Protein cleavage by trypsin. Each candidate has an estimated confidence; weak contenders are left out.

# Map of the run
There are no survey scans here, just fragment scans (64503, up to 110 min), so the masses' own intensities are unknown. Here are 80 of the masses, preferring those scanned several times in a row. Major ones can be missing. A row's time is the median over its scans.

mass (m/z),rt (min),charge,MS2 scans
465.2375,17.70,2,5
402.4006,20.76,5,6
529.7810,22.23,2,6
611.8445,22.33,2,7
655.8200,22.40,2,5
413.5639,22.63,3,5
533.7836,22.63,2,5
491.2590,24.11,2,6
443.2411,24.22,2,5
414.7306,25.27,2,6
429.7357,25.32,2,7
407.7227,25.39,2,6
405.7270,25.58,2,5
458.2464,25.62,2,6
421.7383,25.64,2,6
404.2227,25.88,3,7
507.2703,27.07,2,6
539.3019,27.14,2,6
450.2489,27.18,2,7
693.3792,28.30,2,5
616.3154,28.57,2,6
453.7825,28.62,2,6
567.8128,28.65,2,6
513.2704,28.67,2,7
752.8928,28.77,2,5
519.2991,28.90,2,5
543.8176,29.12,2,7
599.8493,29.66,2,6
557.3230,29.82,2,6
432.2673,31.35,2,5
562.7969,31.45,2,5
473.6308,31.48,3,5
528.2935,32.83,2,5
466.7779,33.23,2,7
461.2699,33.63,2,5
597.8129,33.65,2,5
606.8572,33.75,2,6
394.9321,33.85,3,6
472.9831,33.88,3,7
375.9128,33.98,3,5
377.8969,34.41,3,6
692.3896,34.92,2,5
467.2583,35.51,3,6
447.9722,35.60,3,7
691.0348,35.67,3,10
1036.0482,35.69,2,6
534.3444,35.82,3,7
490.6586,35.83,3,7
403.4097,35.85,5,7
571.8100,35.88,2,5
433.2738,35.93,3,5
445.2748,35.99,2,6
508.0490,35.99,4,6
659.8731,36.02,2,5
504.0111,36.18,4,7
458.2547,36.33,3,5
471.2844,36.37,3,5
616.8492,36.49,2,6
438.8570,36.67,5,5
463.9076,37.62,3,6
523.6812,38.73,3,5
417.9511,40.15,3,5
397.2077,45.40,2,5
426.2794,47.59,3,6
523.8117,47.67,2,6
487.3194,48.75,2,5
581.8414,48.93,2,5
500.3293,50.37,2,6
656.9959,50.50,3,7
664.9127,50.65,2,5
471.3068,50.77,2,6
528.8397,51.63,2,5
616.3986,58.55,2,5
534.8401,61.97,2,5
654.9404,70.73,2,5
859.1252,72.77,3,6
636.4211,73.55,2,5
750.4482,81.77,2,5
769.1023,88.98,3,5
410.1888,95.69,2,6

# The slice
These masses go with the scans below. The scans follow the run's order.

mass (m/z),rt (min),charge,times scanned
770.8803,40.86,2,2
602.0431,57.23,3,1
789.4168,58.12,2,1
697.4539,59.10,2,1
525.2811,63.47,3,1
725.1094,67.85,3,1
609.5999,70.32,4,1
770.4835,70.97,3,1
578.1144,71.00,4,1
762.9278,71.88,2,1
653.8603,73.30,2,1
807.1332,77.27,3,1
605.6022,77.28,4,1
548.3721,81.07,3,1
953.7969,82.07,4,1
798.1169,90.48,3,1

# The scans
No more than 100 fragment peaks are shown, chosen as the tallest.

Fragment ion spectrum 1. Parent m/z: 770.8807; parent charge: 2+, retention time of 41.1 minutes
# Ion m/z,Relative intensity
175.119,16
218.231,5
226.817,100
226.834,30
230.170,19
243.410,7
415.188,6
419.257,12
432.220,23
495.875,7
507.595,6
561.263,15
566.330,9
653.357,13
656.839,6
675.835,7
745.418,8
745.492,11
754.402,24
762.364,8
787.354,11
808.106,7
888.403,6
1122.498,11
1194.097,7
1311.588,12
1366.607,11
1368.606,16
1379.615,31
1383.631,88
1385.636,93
Possible identities:
1. (+304.21)-NFSTPEEQER 99%
Identified fragments:
| m/z | ion |
|---|---|
| 754.402 | b4 |
| 432.220 | y3 |
| 175.119 | y1 |
| 561.263 | y4 |
| 653.357 | b3 |
| 419.257 | b1 |
| 1122.498 | y9 |
| 787.354 | y6 |
| 566.330 | b2 |
| 762.364 | p-17^2 |
| 888.403 | y7 |
| 415.188 | y3-17 |

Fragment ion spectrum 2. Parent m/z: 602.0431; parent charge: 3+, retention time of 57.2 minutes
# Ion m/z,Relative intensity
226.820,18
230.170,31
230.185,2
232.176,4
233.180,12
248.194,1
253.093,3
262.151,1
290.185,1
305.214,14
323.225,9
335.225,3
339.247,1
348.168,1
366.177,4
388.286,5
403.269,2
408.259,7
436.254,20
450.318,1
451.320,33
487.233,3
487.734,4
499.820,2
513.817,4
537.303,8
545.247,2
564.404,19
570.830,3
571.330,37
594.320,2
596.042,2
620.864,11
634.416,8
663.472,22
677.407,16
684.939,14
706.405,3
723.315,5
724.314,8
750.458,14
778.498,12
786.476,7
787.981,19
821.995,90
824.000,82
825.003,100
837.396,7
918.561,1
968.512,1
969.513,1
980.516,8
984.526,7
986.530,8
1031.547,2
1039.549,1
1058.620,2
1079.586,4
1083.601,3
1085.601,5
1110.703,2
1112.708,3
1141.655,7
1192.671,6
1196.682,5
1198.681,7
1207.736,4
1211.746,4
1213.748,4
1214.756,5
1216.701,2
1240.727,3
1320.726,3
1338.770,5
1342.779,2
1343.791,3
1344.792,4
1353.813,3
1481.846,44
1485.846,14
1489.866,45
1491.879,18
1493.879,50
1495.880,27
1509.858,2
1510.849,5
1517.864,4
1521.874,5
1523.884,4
Possible identities:
1. (+304.21)-MTGK(+304.21)DVLK(+304.21) 99%
Identified fragments:
| m/z | ion |
|---|---|
| 571.330 | b5^2 |
| 451.320 | y1 |
| 663.472 | y3 |
| 436.254 | b1 |
| 564.404 | y2 |
| 677.407 | b7^2 |
| 305.214 | tag ion |
| 684.939 | y7^2 |
| 778.498 | y4 |
| 620.864 | b6^2 |
| 537.303 | b2 |
| 634.416 | y6^2 |
| 1141.655 | b5 |
| 408.259 | a1 |
| 513.817 | b4^2 |
| 1240.727 | b6 |
| 706.405 | int(TGK(+304.21)D) |
| 1353.813 | b7 |
| 594.320 | b3 |
| 596.042 | p-18^3 |

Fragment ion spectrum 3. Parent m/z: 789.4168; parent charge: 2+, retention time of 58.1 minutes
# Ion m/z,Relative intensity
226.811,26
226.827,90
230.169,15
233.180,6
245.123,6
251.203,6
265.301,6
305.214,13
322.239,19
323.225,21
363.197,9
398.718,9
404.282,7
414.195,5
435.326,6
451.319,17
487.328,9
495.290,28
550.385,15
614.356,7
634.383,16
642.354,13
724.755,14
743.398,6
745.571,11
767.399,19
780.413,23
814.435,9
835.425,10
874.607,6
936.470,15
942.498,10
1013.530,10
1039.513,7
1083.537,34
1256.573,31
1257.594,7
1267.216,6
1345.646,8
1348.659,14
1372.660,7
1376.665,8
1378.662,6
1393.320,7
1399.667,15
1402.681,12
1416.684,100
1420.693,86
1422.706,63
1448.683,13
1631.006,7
Possible identities:
1. (+304.21)-W(+3.99)FTAQATTTSR 90%
Identified fragments:
| m/z | ion |
|---|---|
| 1083.537 | y10 |
| 495.290 | b1 |
| 780.413 | p-18^2 |
| 936.470 | y9 |
| 305.214 | tag ion |
| 642.354 | b2 |
| 942.498 | b5 |
| 1013.530 | b6 |
| 835.425 | y8 |
| 814.435 | b4 |
| 363.197 | y3 |
| 614.356 | a2 |
| 743.398 | b3 |
| 245.123 | y2-17 |

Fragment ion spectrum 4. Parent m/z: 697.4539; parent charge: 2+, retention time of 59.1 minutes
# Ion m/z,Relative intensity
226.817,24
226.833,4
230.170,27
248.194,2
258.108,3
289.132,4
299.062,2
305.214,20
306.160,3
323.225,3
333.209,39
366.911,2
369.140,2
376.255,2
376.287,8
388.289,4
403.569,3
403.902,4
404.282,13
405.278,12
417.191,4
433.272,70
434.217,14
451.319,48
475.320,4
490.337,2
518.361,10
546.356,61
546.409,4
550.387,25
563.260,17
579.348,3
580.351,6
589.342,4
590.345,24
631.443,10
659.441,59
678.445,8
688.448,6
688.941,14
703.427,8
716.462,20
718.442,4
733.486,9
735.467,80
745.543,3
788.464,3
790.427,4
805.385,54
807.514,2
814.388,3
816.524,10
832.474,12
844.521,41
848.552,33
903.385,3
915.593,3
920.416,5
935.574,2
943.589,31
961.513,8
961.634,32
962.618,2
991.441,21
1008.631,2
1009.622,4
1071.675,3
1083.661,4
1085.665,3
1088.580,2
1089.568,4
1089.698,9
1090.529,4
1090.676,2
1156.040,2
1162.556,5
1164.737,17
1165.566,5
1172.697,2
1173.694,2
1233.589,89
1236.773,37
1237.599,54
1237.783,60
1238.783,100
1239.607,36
Possible identities:
1. (+304.21)-QLIGQVK(+304.21) 70%
2. (+304.21)-QILGQVK(+304.21) 30%
These differ only by I and L, which have the same mass.
Identified fragments, assuming the first:
| m/z | ion |
|---|---|
| 735.467 | y4 |
| 433.272 | b1 |
| 546.356 | b2 |
| 659.441 | b3 |
| 451.319 | y1 |
| 844.521 | b5 |
| 848.552 | y5 |
| 961.634 | y6 |
| 943.589 | b6 |
| 550.387 | y2 |
| 305.214 | tag ion |
| 716.462 | b4 |
| 688.941 | p-17^2 |
| 405.278 | a1 |
| 518.361 | a2 |
| 631.443 | a3 |
| 816.524 | a5 |
| 678.445 | y3 |
| 688.448 | p-18^2 |
| 718.442 | y4-17 |
| 915.593 | a6 |
Likely interfering peptide: (+304.21)-VADLEEQMR, charge 2, m/z 697.87; its peaks: y2 306.160, y3 434.217, b2 475.320, y4 563.260, b3 590.345, b4 703.427, y6 805.385, b5 832.474, y7 920.416, b6 961.513, b7 1089.568

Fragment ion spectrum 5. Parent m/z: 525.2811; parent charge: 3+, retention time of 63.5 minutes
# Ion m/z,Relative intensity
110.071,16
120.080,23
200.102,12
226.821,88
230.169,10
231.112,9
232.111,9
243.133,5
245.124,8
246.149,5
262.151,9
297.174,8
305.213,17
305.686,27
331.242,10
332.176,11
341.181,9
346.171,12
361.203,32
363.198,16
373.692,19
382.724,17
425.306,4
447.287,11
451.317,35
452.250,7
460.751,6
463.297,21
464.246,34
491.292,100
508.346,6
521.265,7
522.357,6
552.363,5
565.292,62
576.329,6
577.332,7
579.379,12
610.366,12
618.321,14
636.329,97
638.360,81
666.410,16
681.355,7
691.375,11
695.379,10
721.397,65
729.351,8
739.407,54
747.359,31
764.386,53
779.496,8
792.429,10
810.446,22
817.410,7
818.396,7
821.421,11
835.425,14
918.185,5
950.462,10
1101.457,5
Against scan 3, the neutral mass is about 4.00 Da lighter. Recurring here: that scan's y3 and y8. Moved by the same mass: scan 3's b1 to 491.292, b2 to 638.360, b3 to 739.407, b4 to 810.446.
Possible identities:
1. (+304.21)-WFTAQATTTSR 99%
Identified fragments:
| m/z | ion |
|---|---|
| 491.292 | b1 |
| 636.329 | y6 |
| 638.360 | b2 |
| 721.397 | b3-18 |
| 565.292 | y5 |
| 739.407 | b3 |
| 764.386 | y7 |
| 464.246 | y4 |
| 747.359 | y7-17 |
| 120.080 | immonium F |
| 810.446 | b4 |
| 463.297 | a1 |
| 373.692 | y7-18^2 |
| 305.213 | tag ion |
| 363.198 | y3 |
| 835.425 | y8 |
| 618.321 | y6-18 |
| 346.171 | y3-17 |
| 610.366 | a2 |
| 200.102 | int(AQ) |
| 792.429 | b4-18 |
| 262.151 | y2 |
| 245.124 | y2-17 |
| 818.396 | y8-17 |
| 817.410 | y8-18 |

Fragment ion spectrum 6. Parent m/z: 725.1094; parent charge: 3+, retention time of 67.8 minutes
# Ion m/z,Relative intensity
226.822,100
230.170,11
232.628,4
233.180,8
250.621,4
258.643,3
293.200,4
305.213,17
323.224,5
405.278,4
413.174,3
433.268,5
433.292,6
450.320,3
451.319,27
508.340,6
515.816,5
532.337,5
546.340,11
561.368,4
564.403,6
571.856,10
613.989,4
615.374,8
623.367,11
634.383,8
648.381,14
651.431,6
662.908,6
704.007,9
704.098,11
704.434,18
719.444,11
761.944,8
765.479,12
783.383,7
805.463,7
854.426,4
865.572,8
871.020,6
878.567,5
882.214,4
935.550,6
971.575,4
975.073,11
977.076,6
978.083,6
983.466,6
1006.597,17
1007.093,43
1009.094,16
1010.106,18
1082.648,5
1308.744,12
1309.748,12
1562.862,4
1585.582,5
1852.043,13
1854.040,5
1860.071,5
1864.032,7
Possible identities:
1. (+304.21)-QK(+304.21)PEGFINSLK(+304.21) 99%
Identified fragments:
| m/z | ion |
|---|---|
| 451.319 | y1 |
| 305.213 | tag ion |
| 648.381 | b6^2 |
| 765.479 | y4 |
| 1309.748 | y9 iso1 |
| 1308.744 | y9 |
| 719.444 | p-17^3 |
| 546.340 | b4^2 |
| 865.572 | b2 |
| 761.944 | b8^2 |
| 805.463 | b9^2 |
| 433.292 | b2^2 |
| 871.020 | y10^2 |
| 564.403 | y2 |
| 651.431 | y3 |
| 1082.648 | y7 |
| 433.268 | b1 |
| 878.567 | y5 |
| 405.278 | a1 |

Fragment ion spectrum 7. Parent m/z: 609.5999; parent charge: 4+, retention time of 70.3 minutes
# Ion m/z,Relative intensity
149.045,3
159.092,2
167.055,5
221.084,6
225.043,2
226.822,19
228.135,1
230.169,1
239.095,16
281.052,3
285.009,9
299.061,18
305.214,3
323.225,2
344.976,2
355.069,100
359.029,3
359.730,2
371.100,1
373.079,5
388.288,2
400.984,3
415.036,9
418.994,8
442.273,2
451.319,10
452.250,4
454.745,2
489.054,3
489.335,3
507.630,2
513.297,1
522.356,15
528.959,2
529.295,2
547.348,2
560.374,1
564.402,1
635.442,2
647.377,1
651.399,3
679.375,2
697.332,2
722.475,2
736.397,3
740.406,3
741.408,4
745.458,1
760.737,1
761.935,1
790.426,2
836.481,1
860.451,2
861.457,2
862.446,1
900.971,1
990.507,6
Possible identities:
1. (+304.21)-M(+15.99)MNLDK(+304.21)NLESIAK(+304.21) 85%
2. none of these 15%
Identified fragments:
| m/z | ion |
|---|---|
| 522.356 | y2 |
| 451.319 | y1 |
| 452.250 | b1 |
| 736.397 | b7^2 |
| 305.214 | tag ion |
| 722.475 | y4 |
| 697.332 | b3 |
| 679.375 | b6^2 |
| 635.442 | y3 |
| 900.971 | b10^2 |

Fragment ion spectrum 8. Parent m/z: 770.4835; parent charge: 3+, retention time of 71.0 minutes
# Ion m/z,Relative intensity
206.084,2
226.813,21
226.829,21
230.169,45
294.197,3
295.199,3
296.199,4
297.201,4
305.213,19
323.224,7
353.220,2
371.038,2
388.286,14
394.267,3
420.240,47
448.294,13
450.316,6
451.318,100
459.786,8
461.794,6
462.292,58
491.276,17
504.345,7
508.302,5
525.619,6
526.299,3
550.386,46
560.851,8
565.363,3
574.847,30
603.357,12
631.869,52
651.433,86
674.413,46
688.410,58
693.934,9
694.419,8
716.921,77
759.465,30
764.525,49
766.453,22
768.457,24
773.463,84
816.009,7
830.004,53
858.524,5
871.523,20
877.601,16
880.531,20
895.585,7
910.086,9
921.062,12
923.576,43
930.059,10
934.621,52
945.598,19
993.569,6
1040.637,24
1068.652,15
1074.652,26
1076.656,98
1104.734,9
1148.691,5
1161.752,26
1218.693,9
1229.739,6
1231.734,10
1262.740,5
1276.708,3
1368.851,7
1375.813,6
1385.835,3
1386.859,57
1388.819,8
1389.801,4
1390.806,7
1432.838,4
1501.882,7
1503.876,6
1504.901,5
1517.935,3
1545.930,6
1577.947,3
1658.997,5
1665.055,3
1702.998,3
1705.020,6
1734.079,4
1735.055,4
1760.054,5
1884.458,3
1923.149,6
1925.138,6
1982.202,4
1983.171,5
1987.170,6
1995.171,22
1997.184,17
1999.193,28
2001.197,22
Possible identities:
1. (+304.21)-DAK(+304.21)PQGGIGLLTVK(+304.21) 99%
Identified fragments:
| m/z | ion |
|---|---|
| 451.318 | y1 |
| 651.433 | y3 |
| 773.463 | b10^2 |
| 716.921 | b9^2 |
| 688.410 | b8^2 |
| 462.292 | b3^2 |
| 1386.859 | y11 |
| 830.004 | b11^2 |
| 934.621 | y6 |
| 631.869 | b7^2 |
| 420.240 | b1 |
| 550.386 | y2 |
| 923.576 | b3 |
| 574.847 | b5^2 |
| 1161.752 | y9 |
| 880.531 | b12^2 |
| 871.523 | b12-18^2 |
| 945.598 | y13^2 |
| 305.213 | tag ion |
| 491.276 | b2 |
| 877.601 | y5 |
| 921.062 | b13-18^2 |
| 603.357 | b6^2 |
| 930.059 | b13^2 |
| 693.934 | y11^2 |
| 1104.734 | y8 |
| 910.086 | y12^2 |
| 895.585 | a3 |
| 1368.851 | y11-18 |
| 504.345 | int(AK(+304.21)) |
| 1375.813 | b8 |
| 1545.930 | b10 |
| 1262.740 | b7 |
| 1658.997 | b11 |
| 1148.691 | b5 |
| 1760.054 | b12 |
| 1432.838 | b9 |

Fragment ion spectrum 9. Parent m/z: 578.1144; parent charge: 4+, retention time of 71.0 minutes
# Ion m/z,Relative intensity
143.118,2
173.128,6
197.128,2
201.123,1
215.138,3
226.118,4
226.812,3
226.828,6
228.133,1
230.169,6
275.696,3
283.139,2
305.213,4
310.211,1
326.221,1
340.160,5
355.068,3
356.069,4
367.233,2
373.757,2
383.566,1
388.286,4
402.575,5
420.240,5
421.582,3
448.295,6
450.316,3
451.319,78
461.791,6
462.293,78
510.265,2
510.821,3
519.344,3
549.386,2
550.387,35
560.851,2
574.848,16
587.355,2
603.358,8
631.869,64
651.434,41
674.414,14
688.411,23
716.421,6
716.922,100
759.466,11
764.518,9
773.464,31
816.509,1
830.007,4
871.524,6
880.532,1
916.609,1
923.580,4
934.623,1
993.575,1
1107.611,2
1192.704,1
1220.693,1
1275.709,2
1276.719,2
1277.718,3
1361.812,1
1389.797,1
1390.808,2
Same neutral mass as scan 8, at another charge and at about the same time. Shared peaks include that scan's b9^2, b10^2, b11^2, b12^2, y1, y2, y3 and y6.
Possible identities:
1. (+304.21)-DAK(+304.21)PQGGIGLLTVK(+304.21) 99%
Identified fragments:
| m/z | ion |
|---|---|
| 716.922 | b9^2 |
| 451.319 | y1 |
| 462.293 | b3^2 |
| 631.869 | b7^2 |
| 651.434 | y3 |
| 550.387 | y2 |
| 773.464 | b10^2 |
| 688.411 | b8^2 |
| 574.848 | b5^2 |
| 764.518 | y4 |
| 603.358 | b6^2 |
| 871.524 | b12-18^2 |
| 173.128 | int(TV-28) |
| 420.240 | b1 |
| 340.160 | int(PQGG) |
| 305.213 | tag ion |
| 923.580 | b3 |
| 226.118 | int(PQ) |
| 830.007 | b11^2 |
| 215.138 | int(LT) |
| 510.821 | b4^2 |
| 275.696 | y2^2 |
| 283.139 | int(PQG) |
| 373.757 | y4-18^2 |
| 510.265 | int(PQGGIG) |
| 197.128 | int(LT-18) |
| 201.123 | int(TV) |
| 880.532 | b12^2 |
| 916.609 | y6-18 |
| 228.133 | int(GGI) |
| 934.623 | y6 |
| 326.221 | y3^2 |

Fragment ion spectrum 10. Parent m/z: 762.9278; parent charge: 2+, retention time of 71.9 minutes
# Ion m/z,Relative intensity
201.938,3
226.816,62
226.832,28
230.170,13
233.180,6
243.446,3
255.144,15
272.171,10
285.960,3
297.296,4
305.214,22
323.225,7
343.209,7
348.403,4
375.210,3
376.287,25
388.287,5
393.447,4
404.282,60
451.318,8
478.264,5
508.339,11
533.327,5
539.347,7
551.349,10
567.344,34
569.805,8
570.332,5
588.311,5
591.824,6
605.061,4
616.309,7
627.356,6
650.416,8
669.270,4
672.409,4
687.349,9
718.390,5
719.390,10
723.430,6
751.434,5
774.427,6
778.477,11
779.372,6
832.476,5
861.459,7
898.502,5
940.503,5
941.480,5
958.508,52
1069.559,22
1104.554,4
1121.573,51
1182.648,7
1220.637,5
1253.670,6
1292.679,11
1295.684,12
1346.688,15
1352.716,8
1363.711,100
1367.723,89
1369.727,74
Possible identities:
1. (+304.21)-VYPSFGNLAPR 99%
Identified fragments:
| m/z | ion |
|---|---|
| 404.282 | b1 |
| 958.508 | y9 |
| 1121.573 | y10 |
| 567.344 | b2 |
| 376.287 | a1 |
| 305.214 | tag ion |
| 1069.559 | b7 |
| 255.144 | y2-17 |
| 272.171 | y2 |
| 539.347 | a2 |
| 861.459 | y8 |
| 343.209 | y3 |
| 1182.648 | b8 |
| 616.309 | int(PSFGNL) |
| 774.427 | y7 |
| 627.356 | y6 |
| 723.430 | a4 |
| 1253.670 | b9 |
| 570.332 | y5 |
| 751.434 | b4 |
| 940.503 | y9-18 |
| 941.480 | y9-17 |
| 898.502 | b5 |
| 1104.554 | y10-17 |

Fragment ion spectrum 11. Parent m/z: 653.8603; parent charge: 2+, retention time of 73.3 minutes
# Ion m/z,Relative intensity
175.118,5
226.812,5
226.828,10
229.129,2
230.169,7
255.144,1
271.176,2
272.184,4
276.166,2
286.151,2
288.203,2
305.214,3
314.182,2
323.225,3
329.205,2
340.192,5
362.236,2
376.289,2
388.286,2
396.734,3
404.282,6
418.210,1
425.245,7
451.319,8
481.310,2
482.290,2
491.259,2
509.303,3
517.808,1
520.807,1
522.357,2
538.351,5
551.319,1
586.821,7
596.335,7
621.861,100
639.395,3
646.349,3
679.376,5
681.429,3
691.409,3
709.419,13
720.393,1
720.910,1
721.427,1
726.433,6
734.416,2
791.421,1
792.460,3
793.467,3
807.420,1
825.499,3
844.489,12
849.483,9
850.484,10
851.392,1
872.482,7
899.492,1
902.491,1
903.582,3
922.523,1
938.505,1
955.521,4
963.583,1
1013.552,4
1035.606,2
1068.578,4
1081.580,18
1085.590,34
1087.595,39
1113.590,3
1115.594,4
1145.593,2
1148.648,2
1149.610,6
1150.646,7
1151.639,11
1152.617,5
Possible identities:
1. (+304.21)-GFSLYM(+15.99)LR 90%
Identified fragments:
| m/z | ion |
|---|---|
| 621.861 | p-64^2 |
| 709.419 | b4 |
| 844.489 | a5 |
| 596.335 | b3 |
| 872.482 | b5 |
| 175.118 | y1 |
| 955.521 | b6-64 |
| 305.214 | tag ion |
| 691.409 | b4-18 |
| 509.303 | b2 |
| 681.429 | a4 |
| 271.176 | y2-17 |
| 481.310 | a2 |
| 288.203 | y2 |
| 362.236 | b1 |
| 734.416 | y6-64 |
| 418.210 | y3-17 |

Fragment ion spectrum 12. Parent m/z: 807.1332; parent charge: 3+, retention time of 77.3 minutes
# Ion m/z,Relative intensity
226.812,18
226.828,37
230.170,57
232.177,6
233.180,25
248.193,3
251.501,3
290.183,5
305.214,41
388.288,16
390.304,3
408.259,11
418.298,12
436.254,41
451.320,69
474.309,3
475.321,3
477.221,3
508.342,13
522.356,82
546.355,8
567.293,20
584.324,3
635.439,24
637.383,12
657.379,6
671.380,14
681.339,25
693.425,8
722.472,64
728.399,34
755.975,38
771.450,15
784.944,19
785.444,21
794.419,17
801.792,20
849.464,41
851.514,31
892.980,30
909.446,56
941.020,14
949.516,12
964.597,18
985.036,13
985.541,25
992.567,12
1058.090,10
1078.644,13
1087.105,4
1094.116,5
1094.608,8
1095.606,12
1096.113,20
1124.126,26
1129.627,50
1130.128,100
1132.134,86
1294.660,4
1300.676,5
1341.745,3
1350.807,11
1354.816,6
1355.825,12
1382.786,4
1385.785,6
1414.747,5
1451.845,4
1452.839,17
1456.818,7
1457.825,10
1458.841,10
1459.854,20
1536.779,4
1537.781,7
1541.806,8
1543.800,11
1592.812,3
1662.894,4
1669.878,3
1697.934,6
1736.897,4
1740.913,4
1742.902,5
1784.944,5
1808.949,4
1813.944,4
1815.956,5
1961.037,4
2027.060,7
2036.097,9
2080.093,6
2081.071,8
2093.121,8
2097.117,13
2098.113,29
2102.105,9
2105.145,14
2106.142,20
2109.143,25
Compared with scan 7, the neutral mass is about 15.99 Da lighter. The peaks in common include scan 7's y1, y2, y3 and y4. Moved by the same mass, divided by the ion's charge: scan 7's b1 to 436.254, b3 to 681.339, b6^2 to 671.380, b7^2 to 728.399, b10^2 to 892.980.
Possible identities:
1. (+304.21)-MMNLDK(+304.21)NLESIAK(+304.21) 99%
Identified fragments:
| m/z | ion |
|---|---|
| 522.356 | y2 |
| 451.320 | y1 |
| 722.472 | y4 |
| 909.446 | b5 |
| 305.214 | tag ion |
| 436.254 | b1 |
| 849.464 | b9^2 |
| 755.975 | y8^2 |
| 728.399 | b7^2 |
| 851.514 | y5 |
| 892.980 | b10^2 |
| 681.339 | b3 |
| 985.541 | b12^2 iso1 |
| 635.439 | y3 |
| 785.444 | b8^2 iso1 |
| 567.293 | b2 |
| 784.944 | b8^2 |
| 964.597 | y6 |
| 794.419 | b4 |
| 671.380 | b6^2 |
| 1078.644 | y7 |
| 985.036 | b12^2 |
| 949.516 | b11^2 |
| 992.567 | y12^2 |
| 408.259 | a1 |
| 1697.934 | b9 |
| 1784.944 | b10 |
| 1341.745 | b6 |

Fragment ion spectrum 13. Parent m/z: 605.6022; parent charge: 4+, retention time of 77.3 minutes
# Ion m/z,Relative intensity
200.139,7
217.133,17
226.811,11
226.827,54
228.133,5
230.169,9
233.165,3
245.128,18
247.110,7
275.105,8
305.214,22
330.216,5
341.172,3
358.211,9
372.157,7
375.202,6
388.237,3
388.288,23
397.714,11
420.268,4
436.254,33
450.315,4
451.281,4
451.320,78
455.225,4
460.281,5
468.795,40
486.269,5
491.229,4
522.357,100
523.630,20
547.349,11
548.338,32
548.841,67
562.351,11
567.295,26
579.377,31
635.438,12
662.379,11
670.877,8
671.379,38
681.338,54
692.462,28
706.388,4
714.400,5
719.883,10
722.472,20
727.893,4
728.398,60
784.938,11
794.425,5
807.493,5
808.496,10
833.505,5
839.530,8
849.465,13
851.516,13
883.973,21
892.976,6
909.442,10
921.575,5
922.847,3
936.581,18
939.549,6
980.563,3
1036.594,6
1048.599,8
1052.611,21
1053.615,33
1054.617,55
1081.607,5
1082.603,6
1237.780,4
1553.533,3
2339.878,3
Same neutral mass as scan 12, at another charge and at about the same time. The peaks in common include scan 12's b8^2, b9^2, b10^2, y1, y2, y3, y4 and y5.
Possible identities:
1. (+304.21)-MMNLDK(+304.21)NLESIAK(+304.21) 99%
Identified fragments:
| m/z | ion |
|---|---|
| 522.357 | y2 |
| 451.320 | y1 |
| 728.398 | b7^2 |
| 681.338 | b3 |
| 671.379 | b6^2 |
| 436.254 | b1 |
| 548.338 | int(DK(+304.21)) |
| 567.295 | b2 |
| 305.214 | tag ion |
| 883.973 | b10-18^2 |
| 722.472 | y4 |
| 849.465 | b9^2 |
| 851.516 | y5 |
| 635.438 | y3 |
| 662.379 | b6-18^2 |
| 547.349 | int(K(+304.21)N) |
| 784.938 | b8^2 |
| 719.883 | b7-17^2 |
| 909.442 | b5 |
| 200.139 | int(NL-28) |
| 892.976 | b10^2 |
| 794.425 | b4 |
| 228.133 | int(NL) |
| 833.505 | y5-18 |

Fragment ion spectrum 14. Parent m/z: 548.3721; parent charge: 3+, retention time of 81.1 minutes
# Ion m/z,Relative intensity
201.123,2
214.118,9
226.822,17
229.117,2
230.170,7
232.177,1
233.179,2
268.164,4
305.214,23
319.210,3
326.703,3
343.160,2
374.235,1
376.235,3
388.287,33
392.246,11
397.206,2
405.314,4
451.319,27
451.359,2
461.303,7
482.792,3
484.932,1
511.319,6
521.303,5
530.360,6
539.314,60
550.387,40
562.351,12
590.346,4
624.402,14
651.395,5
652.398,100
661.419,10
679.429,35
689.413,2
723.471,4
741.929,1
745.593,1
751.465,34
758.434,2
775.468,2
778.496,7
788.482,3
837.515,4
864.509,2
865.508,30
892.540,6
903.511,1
Possible identities: unassigned
Several fragments fit a peptide of similar m/z: (+304.21)-SFLVNVEK(+304.21)V, charge 3, m/z 548.34; its peaks: b2 539.314, y2 550.387, b3 652.398, y3 679.429, b4 751.465, y4 778.496, b5 865.508, y5 892.540

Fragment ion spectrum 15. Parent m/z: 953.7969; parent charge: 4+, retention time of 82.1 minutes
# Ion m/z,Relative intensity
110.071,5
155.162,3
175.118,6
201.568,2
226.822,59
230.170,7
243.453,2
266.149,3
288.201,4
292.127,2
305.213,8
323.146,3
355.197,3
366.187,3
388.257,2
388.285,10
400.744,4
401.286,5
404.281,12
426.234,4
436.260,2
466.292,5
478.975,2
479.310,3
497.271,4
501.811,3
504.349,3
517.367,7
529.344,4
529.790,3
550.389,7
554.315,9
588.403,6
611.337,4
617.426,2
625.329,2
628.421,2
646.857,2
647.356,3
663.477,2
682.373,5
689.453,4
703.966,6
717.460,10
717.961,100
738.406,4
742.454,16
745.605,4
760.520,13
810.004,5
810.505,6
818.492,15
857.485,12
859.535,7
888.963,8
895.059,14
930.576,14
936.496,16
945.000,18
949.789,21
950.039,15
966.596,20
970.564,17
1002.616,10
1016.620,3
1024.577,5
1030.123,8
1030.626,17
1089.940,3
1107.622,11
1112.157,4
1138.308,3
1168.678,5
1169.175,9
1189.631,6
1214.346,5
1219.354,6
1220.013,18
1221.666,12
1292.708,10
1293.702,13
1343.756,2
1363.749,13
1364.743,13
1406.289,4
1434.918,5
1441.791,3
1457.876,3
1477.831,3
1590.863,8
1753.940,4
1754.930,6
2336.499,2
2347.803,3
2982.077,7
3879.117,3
Possible identities:
1. (+304.21)-VLATEIAK(+304.21)PSVAAAQYNIAANHIDNVQIIR 99%
Identified fragments:
| m/z | ion |
|---|---|
| 717.961 | b8^2 |
| 1030.626 | b15^2 iso1 |
| 970.564 | y8 |
| 742.454 | y6 |
| 818.492 | b5 |
| 930.576 | b13^2 |
| 895.059 | b12^2 |
| 1364.743 | y12 iso1 |
| 1293.702 | y11 iso1 |
| 1363.749 | y12 |
| 857.485 | y7 |
| 404.281 | b1 |
| 1221.666 | y10 |
| 1107.622 | y9 |
| 1002.616 | b7 |
| 1292.708 | y11 |
| 554.315 | y9^2 |
| 1169.175 | b17^2 iso1 |
| 1030.123 | b15^2 |
| 305.213 | tag ion |
| 1590.863 | y14 |
| 859.535 | b11^2 |
| 517.367 | b2 |
| 1189.631 | y22^2 |
| 588.403 | b3 |
| 175.118 | y1 |
| 810.505 | b10^2 iso1 |
| 1754.930 | y15 iso1 |
| 401.286 | y3 |
| 682.373 | y12^2 |
| 1434.918 | b8 |
| 810.004 | b10^2 |
| 1168.678 | b17^2 |
| 110.071 | immonium H |
| 611.337 | y10^2 |
| 497.271 | int(PSVAAA) |
| 426.234 | int(PSVAA) |
| 1753.940 | y15 |
| 689.453 | b4 |
| 288.201 | y2 |
| 529.344 | y4 |
| 355.197 | int(PSVA) |
| 504.349 | int(AK(+304.21)) |
| 647.356 | y11^2 iso1 |
| 323.146 | int(ANH) |
| 617.426 | int(IAK(+304.21)) |
| 628.421 | y5 |
| 646.857 | y11^2 |
| 292.127 | int(QY) |

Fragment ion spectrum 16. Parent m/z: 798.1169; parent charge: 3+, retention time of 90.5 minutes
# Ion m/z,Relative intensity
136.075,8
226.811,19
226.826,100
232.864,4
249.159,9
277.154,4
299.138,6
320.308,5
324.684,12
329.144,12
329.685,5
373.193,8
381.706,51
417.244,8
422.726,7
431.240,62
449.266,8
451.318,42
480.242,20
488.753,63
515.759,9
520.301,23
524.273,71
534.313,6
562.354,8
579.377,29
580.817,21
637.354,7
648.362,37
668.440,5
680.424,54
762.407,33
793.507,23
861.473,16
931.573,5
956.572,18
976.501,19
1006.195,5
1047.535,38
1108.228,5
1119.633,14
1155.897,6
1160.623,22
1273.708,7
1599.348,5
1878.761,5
Possible identities:
1. (+304.21)-GSAQNVDALIYYITQK(+304.21) 99%
Identified fragments:
| m/z | ion |
|---|---|
| 680.424 | y3 |
| 451.318 | y1 |
| 1047.535 | b8 |
| 648.362 | b4 |
| 762.407 | b5 |
| 579.377 | y2 |
| 520.301 | b3 |
| 793.507 | y4 |
| 1160.623 | b9 |
| 976.501 | b7 |
| 956.572 | y5 |
| 861.473 | b6 |
| 1119.633 | y6 |
| 329.144 | int(NVD) |
| 249.159 | int(IY-28) |
| 449.266 | b2 |
| 562.354 | y2-17 |
| 136.075 | immonium Y |
| 1273.708 | b10 |
| 277.154 | int(IY) |

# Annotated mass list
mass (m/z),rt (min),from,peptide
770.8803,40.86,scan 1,(+304.21)-NFSTPEEQER
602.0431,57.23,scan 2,(+304.21)-MTGK(+304.21)DVLK(+304.21)
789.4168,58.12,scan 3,(+304.21)-W(+3.99)FTAQATTTSR
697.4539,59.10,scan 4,(+304.21)-QLIGQVK(+304.21) (I or L uncertain)
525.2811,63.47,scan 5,(+304.21)-WFTAQATTTSR
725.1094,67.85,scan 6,(+304.21)-QK(+304.21)PEGFINSLK(+304.21)
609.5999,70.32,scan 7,(+304.21)-M(+15.99)MNLDK(+304.21)NLESIAK(+304.21)
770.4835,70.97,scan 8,(+304.21)-DAK(+304.21)PQGGIGLLTVK(+304.21)
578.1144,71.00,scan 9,(+304.21)-DAK(+304.21)PQGGIGLLTVK(+304.21)
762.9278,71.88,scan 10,(+304.21)-VYPSFGNLAPR
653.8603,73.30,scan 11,(+304.21)-GFSLYM(+15.99)LR
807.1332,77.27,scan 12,(+304.21)-MMNLDK(+304.21)NLESIAK(+304.21)
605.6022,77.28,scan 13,(+304.21)-MMNLDK(+304.21)NLESIAK(+304.21)
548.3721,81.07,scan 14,unassigned
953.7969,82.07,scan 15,(+304.21)-VLATEIAK(+304.21)PSVAAAQYNIAANHIDNVQIIR
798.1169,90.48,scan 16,(+304.21)-GSAQNVDALIYYITQK(+304.21)